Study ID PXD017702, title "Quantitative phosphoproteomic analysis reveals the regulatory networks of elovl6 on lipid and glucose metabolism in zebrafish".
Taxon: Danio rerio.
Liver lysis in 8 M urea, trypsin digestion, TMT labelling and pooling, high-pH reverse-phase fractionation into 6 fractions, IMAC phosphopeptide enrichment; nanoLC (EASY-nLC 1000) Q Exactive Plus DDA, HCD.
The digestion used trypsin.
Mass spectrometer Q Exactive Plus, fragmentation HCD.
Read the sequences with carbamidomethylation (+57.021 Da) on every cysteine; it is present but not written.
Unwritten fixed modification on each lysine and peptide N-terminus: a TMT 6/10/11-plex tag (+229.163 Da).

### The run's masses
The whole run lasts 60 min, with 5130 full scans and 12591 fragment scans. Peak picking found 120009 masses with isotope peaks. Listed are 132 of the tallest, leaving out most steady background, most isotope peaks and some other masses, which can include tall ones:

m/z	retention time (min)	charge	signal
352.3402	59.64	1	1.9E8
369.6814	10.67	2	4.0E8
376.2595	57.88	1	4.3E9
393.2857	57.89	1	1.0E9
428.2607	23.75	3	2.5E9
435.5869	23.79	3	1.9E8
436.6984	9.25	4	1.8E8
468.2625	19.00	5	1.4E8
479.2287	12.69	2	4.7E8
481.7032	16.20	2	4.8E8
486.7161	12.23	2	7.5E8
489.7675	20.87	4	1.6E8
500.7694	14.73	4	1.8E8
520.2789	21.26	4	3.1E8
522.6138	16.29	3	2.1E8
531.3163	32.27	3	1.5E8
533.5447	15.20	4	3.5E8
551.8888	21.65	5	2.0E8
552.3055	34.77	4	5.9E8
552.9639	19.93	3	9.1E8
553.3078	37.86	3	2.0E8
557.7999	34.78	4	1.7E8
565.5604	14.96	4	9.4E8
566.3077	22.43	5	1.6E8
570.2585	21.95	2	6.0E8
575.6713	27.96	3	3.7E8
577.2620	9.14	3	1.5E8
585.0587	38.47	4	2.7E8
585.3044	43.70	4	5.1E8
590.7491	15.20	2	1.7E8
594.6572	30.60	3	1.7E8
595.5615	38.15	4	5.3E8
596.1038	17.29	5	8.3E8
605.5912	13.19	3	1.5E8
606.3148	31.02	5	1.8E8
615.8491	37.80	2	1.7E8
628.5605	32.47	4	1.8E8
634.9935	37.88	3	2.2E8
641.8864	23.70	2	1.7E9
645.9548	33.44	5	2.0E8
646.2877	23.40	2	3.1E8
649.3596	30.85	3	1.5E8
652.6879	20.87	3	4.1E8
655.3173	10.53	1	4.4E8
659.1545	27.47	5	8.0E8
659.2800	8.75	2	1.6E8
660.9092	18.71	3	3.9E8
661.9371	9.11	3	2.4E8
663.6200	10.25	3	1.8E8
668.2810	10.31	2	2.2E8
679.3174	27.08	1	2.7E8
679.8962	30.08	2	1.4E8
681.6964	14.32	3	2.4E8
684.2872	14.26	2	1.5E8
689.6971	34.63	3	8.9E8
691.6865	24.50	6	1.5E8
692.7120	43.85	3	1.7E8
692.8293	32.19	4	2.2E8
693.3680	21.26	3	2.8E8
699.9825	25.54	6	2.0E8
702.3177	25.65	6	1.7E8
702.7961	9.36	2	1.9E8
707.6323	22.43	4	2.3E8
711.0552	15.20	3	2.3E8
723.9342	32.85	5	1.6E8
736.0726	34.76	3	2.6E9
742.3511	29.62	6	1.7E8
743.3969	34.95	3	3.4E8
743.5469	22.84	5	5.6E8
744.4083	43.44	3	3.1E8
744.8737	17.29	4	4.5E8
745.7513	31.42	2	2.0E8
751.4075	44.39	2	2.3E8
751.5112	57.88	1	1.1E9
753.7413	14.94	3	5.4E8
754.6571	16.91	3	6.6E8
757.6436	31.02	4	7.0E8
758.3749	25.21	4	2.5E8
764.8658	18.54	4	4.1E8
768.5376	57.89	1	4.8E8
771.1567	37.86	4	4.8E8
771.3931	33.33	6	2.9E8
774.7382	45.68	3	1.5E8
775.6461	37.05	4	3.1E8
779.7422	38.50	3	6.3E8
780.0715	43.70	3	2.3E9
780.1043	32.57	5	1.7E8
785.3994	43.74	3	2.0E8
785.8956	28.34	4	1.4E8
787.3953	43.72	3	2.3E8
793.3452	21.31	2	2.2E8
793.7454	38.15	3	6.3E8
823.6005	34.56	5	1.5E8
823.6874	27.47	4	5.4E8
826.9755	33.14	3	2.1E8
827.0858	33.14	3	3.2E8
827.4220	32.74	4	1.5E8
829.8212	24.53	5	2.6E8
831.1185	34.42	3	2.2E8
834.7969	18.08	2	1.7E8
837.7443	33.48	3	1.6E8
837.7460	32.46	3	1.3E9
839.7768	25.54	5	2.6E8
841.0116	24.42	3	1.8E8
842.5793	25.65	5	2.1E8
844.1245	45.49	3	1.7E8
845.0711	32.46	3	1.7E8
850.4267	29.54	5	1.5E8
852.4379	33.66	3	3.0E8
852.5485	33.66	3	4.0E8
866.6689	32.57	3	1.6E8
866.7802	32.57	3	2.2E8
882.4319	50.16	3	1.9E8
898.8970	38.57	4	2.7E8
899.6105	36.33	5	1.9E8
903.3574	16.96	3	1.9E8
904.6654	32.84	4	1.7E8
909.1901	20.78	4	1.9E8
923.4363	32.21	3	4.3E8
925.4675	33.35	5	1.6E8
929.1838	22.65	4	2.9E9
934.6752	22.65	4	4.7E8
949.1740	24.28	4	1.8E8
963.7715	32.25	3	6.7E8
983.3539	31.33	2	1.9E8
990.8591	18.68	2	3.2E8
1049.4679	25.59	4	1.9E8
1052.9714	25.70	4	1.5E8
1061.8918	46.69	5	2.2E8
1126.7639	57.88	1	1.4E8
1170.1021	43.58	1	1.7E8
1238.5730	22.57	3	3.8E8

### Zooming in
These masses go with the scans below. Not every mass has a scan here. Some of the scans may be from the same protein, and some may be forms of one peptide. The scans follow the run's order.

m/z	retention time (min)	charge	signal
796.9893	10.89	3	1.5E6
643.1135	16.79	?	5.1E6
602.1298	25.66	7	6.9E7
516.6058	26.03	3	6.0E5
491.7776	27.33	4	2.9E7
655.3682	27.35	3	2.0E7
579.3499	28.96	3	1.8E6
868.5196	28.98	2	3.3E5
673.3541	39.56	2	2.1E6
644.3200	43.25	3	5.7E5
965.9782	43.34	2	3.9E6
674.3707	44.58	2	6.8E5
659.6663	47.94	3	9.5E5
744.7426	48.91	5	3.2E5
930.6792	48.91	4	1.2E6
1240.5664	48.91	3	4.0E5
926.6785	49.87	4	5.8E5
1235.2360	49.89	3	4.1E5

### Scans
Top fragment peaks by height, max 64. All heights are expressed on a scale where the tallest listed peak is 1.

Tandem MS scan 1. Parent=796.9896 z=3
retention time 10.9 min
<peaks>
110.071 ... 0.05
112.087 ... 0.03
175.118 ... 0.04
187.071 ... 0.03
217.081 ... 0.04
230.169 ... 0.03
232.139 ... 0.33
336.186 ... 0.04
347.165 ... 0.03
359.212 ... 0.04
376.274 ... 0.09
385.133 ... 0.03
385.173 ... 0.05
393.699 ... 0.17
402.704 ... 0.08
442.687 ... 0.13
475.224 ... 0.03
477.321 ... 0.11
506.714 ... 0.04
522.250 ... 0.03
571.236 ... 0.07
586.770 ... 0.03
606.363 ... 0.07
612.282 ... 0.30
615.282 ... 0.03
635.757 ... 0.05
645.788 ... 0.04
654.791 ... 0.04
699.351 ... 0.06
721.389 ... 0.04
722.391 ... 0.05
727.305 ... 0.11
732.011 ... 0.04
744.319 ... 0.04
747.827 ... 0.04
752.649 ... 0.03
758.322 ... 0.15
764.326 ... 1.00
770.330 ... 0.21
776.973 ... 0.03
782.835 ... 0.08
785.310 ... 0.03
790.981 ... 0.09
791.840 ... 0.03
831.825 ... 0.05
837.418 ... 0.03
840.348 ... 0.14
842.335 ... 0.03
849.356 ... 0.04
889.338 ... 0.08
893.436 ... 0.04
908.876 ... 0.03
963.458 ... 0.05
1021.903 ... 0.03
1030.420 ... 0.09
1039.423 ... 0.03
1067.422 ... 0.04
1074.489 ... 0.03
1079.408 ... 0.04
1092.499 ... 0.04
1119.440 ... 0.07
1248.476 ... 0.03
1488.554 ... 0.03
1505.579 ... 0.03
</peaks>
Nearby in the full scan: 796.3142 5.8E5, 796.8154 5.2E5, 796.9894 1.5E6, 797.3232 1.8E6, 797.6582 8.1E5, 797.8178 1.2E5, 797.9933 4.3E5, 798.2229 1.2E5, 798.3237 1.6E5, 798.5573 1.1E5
Fragment ions: 175.118 is y1; 232.139 is y2; 347.165 is y3; 475.224 is y4; 612.282 is y5; 727.305 is y6; 842.335 is y7; 1119.440 is y10; 1248.476 is y11; 1505.579 is y13; 359.212 is b1; 385.173 is b4^2; 442.687 is b5^2; 506.714 is b6^2; 571.236 is b7^2; 635.757 is b8^2; 831.825 is b12^2; 889.338 is b13^2; 1021.903 is b15^2; 1079.408 is b16^2; 1488.554 is y13-NH3; 336.186 is b4-H3PO4^2; 393.699 is b5-H3PO4^2; 522.250 is b7-H3PO4^2; 586.770 is b8-H3PO4^2; 615.282 is b9-H3PO4^2; 782.835 is b12-H3PO4^2; 840.348 is b13-H3PO4^2; 908.876 is b14-H3PO4^2; 1030.420 is b16-H3PO4^2; 764.326 is prec-H3PO4^3; 790.981 is prec-H2O^3; 187.071 is int EG; 110.071 is imm(H); 112.087 is imm(R-NH3); 230.169 is cleaved tag
ID: ESRS[+79.9663]DQEEGGYDDHQDGR
Estimated probability: 60%
Other contenders: ES[+79.9663]RSDQEEGGYDDHQDGR - 35%
From: Euchromatic histone-lysine N-methyltransferase 1b (ehmt1b, A0A8M1NVV8)

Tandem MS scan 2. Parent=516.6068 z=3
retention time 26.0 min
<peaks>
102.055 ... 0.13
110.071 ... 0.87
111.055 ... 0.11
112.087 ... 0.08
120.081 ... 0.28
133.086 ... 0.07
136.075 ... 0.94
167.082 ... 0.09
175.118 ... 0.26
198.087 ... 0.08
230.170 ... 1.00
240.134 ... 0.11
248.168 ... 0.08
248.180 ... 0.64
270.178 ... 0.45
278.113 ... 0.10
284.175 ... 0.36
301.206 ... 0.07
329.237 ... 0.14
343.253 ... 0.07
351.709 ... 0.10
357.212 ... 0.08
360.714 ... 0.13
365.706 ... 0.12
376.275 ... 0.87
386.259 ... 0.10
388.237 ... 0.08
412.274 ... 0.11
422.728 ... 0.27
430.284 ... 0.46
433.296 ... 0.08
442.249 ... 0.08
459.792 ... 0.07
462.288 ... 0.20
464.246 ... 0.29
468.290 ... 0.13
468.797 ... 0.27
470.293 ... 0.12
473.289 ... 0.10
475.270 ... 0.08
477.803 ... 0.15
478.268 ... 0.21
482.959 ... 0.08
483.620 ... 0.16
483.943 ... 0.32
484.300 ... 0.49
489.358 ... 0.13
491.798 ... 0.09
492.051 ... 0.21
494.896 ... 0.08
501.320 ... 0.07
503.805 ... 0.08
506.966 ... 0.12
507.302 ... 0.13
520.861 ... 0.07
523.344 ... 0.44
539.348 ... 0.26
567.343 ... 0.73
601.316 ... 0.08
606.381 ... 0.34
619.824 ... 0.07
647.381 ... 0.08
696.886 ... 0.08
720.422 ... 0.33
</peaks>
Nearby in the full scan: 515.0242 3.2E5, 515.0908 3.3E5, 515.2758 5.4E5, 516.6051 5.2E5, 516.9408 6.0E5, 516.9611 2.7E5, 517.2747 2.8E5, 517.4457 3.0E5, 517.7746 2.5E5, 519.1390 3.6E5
Fragment ions: 376.275 is y1; 523.344 is y2; 329.237 is b1; 430.284 is b2; 567.343 is b3; 284.175 is b3^2; 365.706 is b4^2; 422.728 is b5^2; 606.381 is y3-H3PO4; 720.422 is y4-H3PO4; 360.714 is y4-H3PO4^2; 442.249 is y5-H3PO4^2; 412.274 is b2-H2O; 464.246 is b6-H3PO4^2; 539.348 is a3; 483.943 is prec-H3PO4^3; 278.113 is int YN; 110.071 is imm(H); 120.081 is imm(F); 136.075 is imm(Y); 230.170 is cleaved tag
ID: VTHYNT[+79.9663]FK
Estimated probability: 99%
Other contenders: none
From: Hydroxyacylglutathione hydrolase, mitochondrial (hagh, Q6P963)

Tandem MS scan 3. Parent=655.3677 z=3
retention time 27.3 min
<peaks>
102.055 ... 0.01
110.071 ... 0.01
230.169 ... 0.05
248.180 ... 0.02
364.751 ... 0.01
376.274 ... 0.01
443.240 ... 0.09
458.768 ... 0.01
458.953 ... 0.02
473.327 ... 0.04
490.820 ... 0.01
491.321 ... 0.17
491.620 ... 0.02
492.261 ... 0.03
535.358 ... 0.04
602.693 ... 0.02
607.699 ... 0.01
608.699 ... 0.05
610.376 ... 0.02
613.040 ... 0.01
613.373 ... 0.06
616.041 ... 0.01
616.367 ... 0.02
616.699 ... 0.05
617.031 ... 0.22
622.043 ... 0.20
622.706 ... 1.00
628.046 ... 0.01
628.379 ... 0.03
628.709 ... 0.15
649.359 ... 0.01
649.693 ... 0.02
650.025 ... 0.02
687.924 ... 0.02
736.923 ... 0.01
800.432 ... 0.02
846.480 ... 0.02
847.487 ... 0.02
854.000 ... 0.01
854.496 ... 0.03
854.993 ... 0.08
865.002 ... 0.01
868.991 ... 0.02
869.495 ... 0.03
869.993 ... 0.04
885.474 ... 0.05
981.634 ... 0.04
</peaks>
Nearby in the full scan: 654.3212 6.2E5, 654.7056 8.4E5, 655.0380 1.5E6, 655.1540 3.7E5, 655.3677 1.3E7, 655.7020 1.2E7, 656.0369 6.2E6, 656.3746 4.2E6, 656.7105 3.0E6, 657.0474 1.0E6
Fragment ions: 376.274 is y1; 473.327 is y2; 364.751 is y4^2; 981.634 is y7; 491.321 is y7^2; 736.923 is y11^2; 492.261 is b2; 687.924 is y11-H3PO4^2; 885.474 is b6-H3PO4; 443.240 is b6-H3PO4^2; 622.706 is prec-H3PO4^3; 649.359 is prec-H2O^3; 649.693 is prec-NH3^3; 230.169 is cleaved tag; 650.025 is prec-NH3^3 isotope
ID: FDRPAS[+79.9663]PGVVRPK
Estimated probability: 90%
Other contenders: none
From: Phosphatidylinositol 4-phosphate 3-kinase C2 domain-containing subunit alpha (pik3c2a, A0AC58HWU1)

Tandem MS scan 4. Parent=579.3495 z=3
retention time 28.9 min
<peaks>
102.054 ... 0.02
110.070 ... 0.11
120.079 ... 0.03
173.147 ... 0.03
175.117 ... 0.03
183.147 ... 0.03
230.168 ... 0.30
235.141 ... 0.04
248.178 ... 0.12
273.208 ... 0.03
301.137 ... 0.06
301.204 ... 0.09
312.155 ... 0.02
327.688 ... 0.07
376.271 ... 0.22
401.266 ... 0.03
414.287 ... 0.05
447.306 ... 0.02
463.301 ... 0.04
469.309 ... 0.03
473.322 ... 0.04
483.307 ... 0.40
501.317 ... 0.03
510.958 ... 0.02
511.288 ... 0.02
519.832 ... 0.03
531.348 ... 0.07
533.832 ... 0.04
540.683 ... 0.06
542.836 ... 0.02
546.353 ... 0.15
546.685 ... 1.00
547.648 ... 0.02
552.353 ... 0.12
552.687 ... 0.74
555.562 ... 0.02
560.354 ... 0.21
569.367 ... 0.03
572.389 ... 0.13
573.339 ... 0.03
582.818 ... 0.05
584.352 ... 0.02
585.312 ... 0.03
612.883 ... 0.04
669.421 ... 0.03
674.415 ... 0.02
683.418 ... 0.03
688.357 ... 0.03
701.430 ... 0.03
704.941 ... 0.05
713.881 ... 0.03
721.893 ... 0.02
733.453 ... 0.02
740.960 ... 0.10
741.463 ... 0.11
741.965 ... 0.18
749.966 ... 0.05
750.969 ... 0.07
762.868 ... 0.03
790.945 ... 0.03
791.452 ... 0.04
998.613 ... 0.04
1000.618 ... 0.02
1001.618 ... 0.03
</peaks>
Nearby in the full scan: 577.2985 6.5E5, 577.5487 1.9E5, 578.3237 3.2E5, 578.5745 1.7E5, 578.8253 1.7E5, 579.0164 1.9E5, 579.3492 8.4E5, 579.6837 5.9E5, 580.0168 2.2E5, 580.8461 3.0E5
Fragment ions: 376.271 is y1; 572.389 is y3; 701.430 is y4; 301.204 is b1; 414.287 is b2; 582.818 is b6^2; 683.418 is y4-H2O; 569.367 is y6-H2O^2; 612.883 is y7-H3PO4^2; 669.421 is y8-H3PO4^2; 483.307 is b3-H3PO4; 469.309 is b5-H3PO4^2; 533.832 is b6-H3PO4^2; 273.208 is a1; 546.685 is prec-H3PO4^3; 573.339 is prec-H2O^3; 584.352 is int PKE; 102.054 is imm(E); 230.168 is cleaved tag
ID: AIS[+79.9663]PKEPVK
Estimated probability: 99%
Other contenders: none
From: Nucleosome-remodeling factor subunit BPTF isoform X1 (bptf, A0A8M3AQI5)

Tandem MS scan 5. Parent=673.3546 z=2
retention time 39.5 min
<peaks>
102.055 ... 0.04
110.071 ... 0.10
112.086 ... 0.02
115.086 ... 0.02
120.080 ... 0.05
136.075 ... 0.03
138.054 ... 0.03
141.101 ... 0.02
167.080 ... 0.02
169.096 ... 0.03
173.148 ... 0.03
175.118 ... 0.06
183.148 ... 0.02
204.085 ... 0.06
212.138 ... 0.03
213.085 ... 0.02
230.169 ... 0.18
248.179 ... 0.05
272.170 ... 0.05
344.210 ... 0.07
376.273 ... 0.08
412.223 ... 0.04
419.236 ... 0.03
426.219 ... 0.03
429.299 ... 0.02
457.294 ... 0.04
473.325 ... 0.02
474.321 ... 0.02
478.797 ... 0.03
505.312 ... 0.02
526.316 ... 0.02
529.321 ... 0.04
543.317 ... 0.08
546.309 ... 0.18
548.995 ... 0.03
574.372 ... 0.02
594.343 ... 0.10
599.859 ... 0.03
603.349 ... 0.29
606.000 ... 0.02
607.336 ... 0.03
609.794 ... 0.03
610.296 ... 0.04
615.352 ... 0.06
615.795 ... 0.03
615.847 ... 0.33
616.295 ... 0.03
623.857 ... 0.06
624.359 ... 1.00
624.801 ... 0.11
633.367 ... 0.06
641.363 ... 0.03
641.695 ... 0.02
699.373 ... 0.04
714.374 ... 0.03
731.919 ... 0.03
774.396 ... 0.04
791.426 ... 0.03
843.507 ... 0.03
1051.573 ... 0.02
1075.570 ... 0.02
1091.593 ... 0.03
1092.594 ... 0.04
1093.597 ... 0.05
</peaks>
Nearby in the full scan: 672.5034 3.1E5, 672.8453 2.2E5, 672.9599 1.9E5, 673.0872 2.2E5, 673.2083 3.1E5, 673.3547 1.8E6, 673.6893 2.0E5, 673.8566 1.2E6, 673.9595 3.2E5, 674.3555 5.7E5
Fragment ions: 175.118 is y1; 272.170 is y2; 419.236 is y3; 344.210 is b1; 457.294 is b2; 791.426 is y6-H3PO4; 526.316 is b3-H3PO4; 429.299 is a2; 624.359 is prec-H3PO4^2; 112.086 is imm(R-NH3); 120.080 is imm(F); 230.169 is cleaved tag
ID: NLS[+79.9663]FRFPR
Estimated probability: 75%
Other contenders: other - 25%
From: MAP/microtubule affinity-regulating kinase 3 (mark2b, A0A8M3BAY8), if the peptide is right

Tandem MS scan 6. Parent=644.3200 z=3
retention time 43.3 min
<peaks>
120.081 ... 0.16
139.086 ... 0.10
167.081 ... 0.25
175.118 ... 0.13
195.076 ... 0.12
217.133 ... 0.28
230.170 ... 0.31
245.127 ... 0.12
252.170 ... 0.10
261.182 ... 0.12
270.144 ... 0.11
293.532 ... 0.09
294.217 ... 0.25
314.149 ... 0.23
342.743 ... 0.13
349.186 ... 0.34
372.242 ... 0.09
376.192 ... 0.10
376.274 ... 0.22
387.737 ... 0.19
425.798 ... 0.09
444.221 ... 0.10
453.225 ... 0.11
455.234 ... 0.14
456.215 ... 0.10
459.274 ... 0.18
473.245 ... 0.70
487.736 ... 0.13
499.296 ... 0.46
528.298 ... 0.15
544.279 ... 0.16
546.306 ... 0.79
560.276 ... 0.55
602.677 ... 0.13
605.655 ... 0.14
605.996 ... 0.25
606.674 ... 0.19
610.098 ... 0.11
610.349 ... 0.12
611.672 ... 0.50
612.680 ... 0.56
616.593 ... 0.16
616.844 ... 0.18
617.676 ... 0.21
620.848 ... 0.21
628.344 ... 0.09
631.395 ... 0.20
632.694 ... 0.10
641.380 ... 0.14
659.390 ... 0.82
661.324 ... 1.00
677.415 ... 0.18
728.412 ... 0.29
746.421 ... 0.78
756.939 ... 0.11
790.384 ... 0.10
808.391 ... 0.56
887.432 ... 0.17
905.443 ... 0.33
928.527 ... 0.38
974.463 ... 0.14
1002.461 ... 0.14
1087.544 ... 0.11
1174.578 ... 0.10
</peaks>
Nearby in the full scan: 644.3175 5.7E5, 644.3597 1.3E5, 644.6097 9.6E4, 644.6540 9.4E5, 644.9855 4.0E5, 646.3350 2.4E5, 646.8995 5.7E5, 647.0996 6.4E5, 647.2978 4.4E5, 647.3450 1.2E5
Fragment ions: 175.118 is y1; 376.192 is y4; 473.245 is y5; 560.276 is y6; 661.324 is y7; 808.391 is y8; 905.443 is y9; 453.225 is y9^2; 372.242 is b2; 459.274 is b3; 546.306 is b4; 659.390 is b5; 746.421 is b6; 455.234 is y5-H2O; 456.215 is y5-NH3; 790.384 is y8-H2O; 887.432 is y9-H2O; 444.221 is y9-H2O^2; 974.463 is y10-H3PO4; 487.736 is y10-H3PO4^2; 1087.544 is y11-H3PO4; 544.279 is y11-H3PO4^2; 1174.578 is y12-H3PO4; 528.298 is b4-H2O; 641.380 is b5-H2O; 728.412 is b6-H2O; 928.527 is b8-H3PO4; 631.395 is a5; 217.133 is int PF-CO; 245.127 is int PF; 120.081 is imm(F); 230.170 is cleaved tag
ID: AASSLSLS[+79.9663]PFTSPGGSR
Estimated probability: 99%
Other contenders: none
From: Nuclear envelope pore membrane protein POM 121 (pom121, F1R543)

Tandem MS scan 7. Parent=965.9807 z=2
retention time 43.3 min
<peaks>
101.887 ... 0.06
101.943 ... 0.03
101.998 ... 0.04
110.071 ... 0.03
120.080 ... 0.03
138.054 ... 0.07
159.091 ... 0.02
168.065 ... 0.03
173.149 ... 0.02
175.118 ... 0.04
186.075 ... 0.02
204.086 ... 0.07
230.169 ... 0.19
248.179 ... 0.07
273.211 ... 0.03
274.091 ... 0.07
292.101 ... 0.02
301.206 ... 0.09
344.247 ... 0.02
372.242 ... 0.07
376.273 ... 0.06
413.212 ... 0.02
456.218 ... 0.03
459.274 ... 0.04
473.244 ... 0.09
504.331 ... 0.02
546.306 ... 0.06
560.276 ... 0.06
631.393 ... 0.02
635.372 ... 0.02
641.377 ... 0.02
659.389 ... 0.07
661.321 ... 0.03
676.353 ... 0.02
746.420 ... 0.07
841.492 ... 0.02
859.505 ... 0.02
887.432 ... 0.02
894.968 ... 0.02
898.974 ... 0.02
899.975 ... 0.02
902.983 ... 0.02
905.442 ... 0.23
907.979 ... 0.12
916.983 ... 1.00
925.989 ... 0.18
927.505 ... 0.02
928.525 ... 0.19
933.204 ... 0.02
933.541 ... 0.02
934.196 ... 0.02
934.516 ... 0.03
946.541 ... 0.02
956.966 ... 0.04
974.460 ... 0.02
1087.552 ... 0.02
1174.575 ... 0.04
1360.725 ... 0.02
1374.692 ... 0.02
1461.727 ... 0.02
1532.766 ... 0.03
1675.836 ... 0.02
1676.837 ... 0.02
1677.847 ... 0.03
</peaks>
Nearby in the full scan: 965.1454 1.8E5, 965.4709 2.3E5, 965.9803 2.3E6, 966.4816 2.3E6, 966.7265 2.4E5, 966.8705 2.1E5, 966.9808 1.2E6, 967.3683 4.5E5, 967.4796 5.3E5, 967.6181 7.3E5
The same neutral mass as scan 6, at another charge and at about the same time. Recurring here: that scan's b4, b5, b6, y1, y5, y6, y7 and y9.
Fragment ions: 175.118 is y1; 473.244 is y5; 560.276 is y6; 661.321 is y7; 905.442 is y9; 301.206 is b1; 372.242 is b2; 459.274 is b3; 546.306 is b4; 659.389 is b5; 746.420 is b6; 859.505 is b7; 456.218 is y5-NH3; 887.432 is y9-H2O; 974.460 is y10-H3PO4; 1087.552 is y11-H3PO4; 1174.575 is y12-H3PO4; 1374.692 is y14-H3PO4; 1461.727 is y15-H3PO4; 1532.766 is y16-H3PO4; 641.377 is b5-H2O; 841.492 is b7-H2O; 928.525 is b8-H3PO4; 1360.725 is b12-H3PO4; 273.211 is a1; 344.247 is a2; 631.393 is a5; 916.983 is prec-H3PO4^2; 956.966 is prec-H2O^2; 120.080 is imm(F); 230.169 is cleaved tag
ID: AASSLSLS[+79.9663]PFTSPGGSR
Estimated probability: 99%
Other contenders: none
From: Nuclear envelope pore membrane protein POM 121 (pom121, F1R543)

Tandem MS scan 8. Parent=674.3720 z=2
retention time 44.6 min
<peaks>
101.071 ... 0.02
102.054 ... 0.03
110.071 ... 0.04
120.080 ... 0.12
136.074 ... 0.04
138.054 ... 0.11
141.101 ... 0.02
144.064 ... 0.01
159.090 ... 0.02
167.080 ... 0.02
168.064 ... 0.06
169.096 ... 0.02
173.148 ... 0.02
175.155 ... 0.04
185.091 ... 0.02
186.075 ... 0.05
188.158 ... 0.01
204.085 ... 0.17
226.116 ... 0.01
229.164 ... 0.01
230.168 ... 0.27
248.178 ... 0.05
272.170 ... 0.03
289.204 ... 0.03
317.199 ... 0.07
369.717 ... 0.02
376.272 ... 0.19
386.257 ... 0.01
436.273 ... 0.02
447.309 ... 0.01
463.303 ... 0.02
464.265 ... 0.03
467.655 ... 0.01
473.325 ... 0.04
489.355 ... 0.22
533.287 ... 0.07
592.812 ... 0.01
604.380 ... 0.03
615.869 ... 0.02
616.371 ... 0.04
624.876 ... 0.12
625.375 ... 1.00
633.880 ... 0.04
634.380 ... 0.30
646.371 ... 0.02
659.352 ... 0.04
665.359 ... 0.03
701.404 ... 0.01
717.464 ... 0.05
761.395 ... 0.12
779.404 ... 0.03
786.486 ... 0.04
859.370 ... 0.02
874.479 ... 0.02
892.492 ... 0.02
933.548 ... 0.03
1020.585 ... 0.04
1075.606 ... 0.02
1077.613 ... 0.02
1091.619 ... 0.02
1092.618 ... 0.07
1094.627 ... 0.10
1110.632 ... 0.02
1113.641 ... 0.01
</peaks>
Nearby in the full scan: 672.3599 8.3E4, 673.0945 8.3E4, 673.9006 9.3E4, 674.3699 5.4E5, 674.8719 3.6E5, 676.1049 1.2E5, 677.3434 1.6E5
Fragment ions: 376.272 is y1; 489.355 is y2; 604.380 is y3; 717.464 is y4; 317.199 is b1; 464.265 is b2; 859.370 is b5; 786.486 is y5-H3PO4; 933.548 is y6-H3PO4; 533.287 is b3-H3PO4; 646.371 is b4-H3PO4; 761.395 is b5-H3PO4; 874.479 is b6-H3PO4; 289.204 is a1; 436.273 is a2; 625.375 is prec-H3PO4^2; 665.359 is prec-H2O^2; 120.080 is imm(F); 230.168 is cleaved tag
ID: SFS[+79.9663]LDIK
Estimated probability: 99%
Other contenders: none
From: Dual specificity protein phosphatase 8 (dusp8a, Q6P3L8)

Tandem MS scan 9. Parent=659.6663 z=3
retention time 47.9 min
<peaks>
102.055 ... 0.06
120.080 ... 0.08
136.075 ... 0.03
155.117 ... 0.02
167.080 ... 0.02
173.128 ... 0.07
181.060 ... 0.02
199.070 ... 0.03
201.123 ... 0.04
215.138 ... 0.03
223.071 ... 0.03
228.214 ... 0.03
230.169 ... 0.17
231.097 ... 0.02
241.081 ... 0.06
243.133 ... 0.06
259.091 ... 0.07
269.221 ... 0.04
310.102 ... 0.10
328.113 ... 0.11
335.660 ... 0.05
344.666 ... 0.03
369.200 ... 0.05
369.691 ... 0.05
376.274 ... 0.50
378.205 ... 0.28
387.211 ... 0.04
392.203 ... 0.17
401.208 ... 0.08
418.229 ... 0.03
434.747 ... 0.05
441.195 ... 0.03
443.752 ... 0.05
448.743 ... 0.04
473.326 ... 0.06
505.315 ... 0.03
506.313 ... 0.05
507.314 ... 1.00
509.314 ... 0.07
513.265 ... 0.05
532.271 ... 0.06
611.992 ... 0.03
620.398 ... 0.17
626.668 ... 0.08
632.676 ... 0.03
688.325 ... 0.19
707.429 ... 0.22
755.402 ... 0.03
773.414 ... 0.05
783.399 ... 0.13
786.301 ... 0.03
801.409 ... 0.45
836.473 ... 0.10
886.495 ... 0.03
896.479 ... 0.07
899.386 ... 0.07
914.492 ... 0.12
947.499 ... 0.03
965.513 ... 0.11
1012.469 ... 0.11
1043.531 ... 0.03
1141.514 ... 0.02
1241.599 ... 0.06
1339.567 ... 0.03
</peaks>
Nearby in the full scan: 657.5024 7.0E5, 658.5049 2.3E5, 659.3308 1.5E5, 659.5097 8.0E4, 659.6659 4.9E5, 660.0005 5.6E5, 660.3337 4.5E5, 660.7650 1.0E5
Fragment ions: 376.274 is y1; 507.314 is y2; 620.398 is y3; 707.429 is y4; 836.473 is y5; 965.513 is y6; 418.229 is b2; 532.271 is b3; 786.301 is b5; 899.386 is b6; 1012.469 is b7; 1141.514 is b8; 947.499 is y6-H2O; 688.325 is b5-H3PO4; 801.409 is b6-H3PO4; 914.492 is b7-H3PO4; 1043.531 is b8-H3PO4; 1339.567 is b10-H2O; 173.128 is int SL-CO; 201.123 is int SL; 215.138 is int IE-CO; 231.097 is int EE-CO; 241.081 is int EE-H2O; 243.133 is int IE; 259.091 is int EE; 102.055 is imm(E); 230.169 is cleaved tag
ID: GMNS[+79.9663]SLIEESIMK
Estimated probability: 60%
Other contenders: GMNSS[+79.9663]LIEESIMK - 35%
From: Nuclear envelope pore membrane protein POM 121 (pom121, F1R543)

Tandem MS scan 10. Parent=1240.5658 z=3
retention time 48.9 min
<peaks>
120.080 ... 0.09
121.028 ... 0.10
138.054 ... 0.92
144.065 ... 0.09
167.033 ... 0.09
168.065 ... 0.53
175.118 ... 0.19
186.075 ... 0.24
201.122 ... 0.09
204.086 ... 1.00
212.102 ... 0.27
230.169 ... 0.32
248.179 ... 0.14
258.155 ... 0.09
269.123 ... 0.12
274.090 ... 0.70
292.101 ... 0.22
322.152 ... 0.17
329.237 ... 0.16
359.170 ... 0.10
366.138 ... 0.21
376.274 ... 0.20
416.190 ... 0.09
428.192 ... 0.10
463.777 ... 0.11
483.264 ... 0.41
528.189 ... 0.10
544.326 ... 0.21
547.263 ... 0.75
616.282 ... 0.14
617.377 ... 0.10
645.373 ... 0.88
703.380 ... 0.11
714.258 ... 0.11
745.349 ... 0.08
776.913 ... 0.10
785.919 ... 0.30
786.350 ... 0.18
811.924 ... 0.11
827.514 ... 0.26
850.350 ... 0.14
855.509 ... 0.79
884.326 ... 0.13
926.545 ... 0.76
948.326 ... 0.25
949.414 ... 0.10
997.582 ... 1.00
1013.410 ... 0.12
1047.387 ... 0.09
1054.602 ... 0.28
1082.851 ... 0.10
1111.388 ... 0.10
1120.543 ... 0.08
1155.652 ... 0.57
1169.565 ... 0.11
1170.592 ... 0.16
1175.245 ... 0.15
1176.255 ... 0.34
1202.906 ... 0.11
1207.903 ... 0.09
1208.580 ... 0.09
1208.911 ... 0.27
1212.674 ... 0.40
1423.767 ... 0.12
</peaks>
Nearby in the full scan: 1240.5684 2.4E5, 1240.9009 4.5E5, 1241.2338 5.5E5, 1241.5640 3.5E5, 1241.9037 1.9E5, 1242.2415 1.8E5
Fragment ions: 175.118 is y1; 322.152 is y2; 547.263 is y5; 714.258 is y6; 948.326 is y8; 1111.388 is y9; 329.237 is b1; 544.326 is b3; 645.373 is b4; 855.509 is b6; 926.545 is b7; 997.582 is b8; 1054.602 is b9; 1155.652 is b10; 1212.674 is b11; 1423.767 is b13; 258.155 is y2-CH4SO; 483.264 is y5-CH4SO; 616.282 is y6-H3PO4; 850.350 is y8-H3PO4; 884.326 is y8-CH4SO; 1013.410 is y9-H3PO4; 1047.387 is y9-CH4SO; 617.377 is a4; 827.514 is a6; 1207.903 is prec-H3PO4^3; 201.122 is int SL; 212.102 is int PN; 269.123 is int GPN; 359.170 is int PNF; 416.190 is int GPNF; 120.080 is imm(F); 230.169 is cleaved tag
ID: VSQTPIAAGTGPNFSLADLDSSSYYSM[+15.9949]S[+79.9663]PGAM[+15.9949]R
Estimated probability: 99%
Other contenders: none
From: Nuclear factor 1 (nfia, A0A8M3AMZ3)

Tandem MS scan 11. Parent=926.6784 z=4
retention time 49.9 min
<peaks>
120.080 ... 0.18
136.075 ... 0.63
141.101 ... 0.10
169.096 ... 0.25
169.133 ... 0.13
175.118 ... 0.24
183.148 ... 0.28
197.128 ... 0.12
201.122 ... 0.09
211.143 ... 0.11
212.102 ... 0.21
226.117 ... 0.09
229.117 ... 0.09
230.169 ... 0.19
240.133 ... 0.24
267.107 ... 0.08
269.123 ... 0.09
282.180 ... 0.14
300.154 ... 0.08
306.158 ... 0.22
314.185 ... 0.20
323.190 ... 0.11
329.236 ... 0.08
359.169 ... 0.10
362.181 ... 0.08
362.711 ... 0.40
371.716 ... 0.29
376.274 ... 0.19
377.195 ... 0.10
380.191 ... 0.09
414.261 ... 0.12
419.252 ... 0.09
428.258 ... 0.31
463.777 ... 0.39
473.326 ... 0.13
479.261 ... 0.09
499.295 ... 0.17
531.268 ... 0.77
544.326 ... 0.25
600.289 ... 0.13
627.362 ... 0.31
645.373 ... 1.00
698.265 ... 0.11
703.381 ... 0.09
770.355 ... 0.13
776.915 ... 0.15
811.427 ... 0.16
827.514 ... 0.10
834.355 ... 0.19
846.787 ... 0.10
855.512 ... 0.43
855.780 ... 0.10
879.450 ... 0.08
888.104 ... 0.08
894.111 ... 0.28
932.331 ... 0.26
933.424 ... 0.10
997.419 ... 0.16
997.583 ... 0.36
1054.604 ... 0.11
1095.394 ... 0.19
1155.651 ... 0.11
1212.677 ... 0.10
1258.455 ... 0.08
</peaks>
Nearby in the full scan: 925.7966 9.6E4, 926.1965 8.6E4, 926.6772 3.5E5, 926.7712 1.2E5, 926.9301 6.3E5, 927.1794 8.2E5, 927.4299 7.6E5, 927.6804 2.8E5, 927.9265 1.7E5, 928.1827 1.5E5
Against scan 10, the neutral mass is about 15.99 Da lighter. Shared peaks include scan 10's b3, b4, b6, b8, b9, b10, b11 and y1. Moved by the same mass: that scan's y2 to 306.158, y5 to 531.268, y6 to 698.265, y8 to 932.331, y9 to 1095.394.
Fragment ions: 175.118 is y1; 306.158 is y2; 377.195 is y3; 531.268 is y5; 698.265 is y6; 932.331 is y8; 1095.394 is y9; 1258.455 is y10; 329.236 is b1; 544.326 is b3; 645.373 is b4; 855.512 is b6; 997.583 is b8; 1054.604 is b9; 1155.651 is b10; 1212.677 is b11; 600.289 is y6-H3PO4; 834.355 is y8-H3PO4; 997.419 is y9-H3PO4; 627.362 is b4-H2O; 827.514 is a6; 183.148 is int PI-CO; 201.122 is int SL; 211.143 is int PI; 212.102 is int PN; 226.117 is int PGA; 229.117 is int DL; 269.123 is int GPN; 282.180 is int PIA; 300.154 is int LAD; 359.169 is int PNF; 120.080 is imm(F); 136.075 is imm(Y); 230.169 is cleaved tag
ID: VSQTPIAAGTGPNFSLADLDSSSYYSM[+15.9949]S[+79.9663]PGAMR
Estimated probability: 99%
Other contenders: none
From: Nuclear factor 1 (nfia, A0A8M3AMZ3)

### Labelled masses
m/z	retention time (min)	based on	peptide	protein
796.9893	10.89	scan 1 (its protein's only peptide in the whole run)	ESRS[+79.9663]DQEEGGYDDHQDGR (site uncertain)	ehmt1b (rests on one peptide)
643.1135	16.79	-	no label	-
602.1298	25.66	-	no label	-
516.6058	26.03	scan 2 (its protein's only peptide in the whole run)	VTHYNT[+79.9663]FK	hagh (rests on one peptide)
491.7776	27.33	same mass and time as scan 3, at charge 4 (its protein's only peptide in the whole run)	FDRPAS[+79.9663]PGVVRPK	pik3c2a (rests on one peptide)
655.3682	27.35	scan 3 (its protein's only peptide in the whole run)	FDRPAS[+79.9663]PGVVRPK	pik3c2a (rests on one peptide)
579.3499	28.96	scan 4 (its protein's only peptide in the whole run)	AIS[+79.9663]PKEPVK	bptf (rests on one peptide)
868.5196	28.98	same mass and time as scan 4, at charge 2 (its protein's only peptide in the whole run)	AIS[+79.9663]PKEPVK	bptf (rests on one peptide)
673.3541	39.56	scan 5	NLS[+79.9663]FRFPR (uncertain)	mark2b, if the peptide is right
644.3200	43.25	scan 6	AASSLSLS[+79.9663]PFTSPGGSR	pom121
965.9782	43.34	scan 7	AASSLSLS[+79.9663]PFTSPGGSR	pom121
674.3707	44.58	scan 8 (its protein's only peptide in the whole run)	SFS[+79.9663]LDIK	dusp8a (rests on one peptide)
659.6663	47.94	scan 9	GMNS[+79.9663]SLIEESIMK (site uncertain)	pom121
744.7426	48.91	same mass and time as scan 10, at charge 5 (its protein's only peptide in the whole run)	VSQTPIAAGTGPNFSLADLDSSSYYSM[+15.9949]S[+79.9663]PGAM[+15.9949]R	nfia (rests on one peptide)
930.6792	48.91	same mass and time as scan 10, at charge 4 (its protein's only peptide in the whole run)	VSQTPIAAGTGPNFSLADLDSSSYYSM[+15.9949]S[+79.9663]PGAM[+15.9949]R	nfia (rests on one peptide)
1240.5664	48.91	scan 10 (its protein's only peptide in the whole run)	VSQTPIAAGTGPNFSLADLDSSSYYSM[+15.9949]S[+79.9663]PGAM[+15.9949]R	nfia (rests on one peptide)
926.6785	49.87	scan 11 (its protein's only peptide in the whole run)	VSQTPIAAGTGPNFSLADLDSSSYYSM[+15.9949]S[+79.9663]PGAMR	nfia (rests on one peptide)
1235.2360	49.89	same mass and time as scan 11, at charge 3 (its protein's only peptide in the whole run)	VSQTPIAAGTGPNFSLADLDSSSYYSM[+15.9949]S[+79.9663]PGAMR	nfia (rests on one peptide)

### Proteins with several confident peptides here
- Scans 6, 7 and 9: 2 peptides of Nuclear envelope pore membrane protein POM 121 (pom121, F1R543). These scans cover residues 343-355 and 397-413 of its 1201 residues.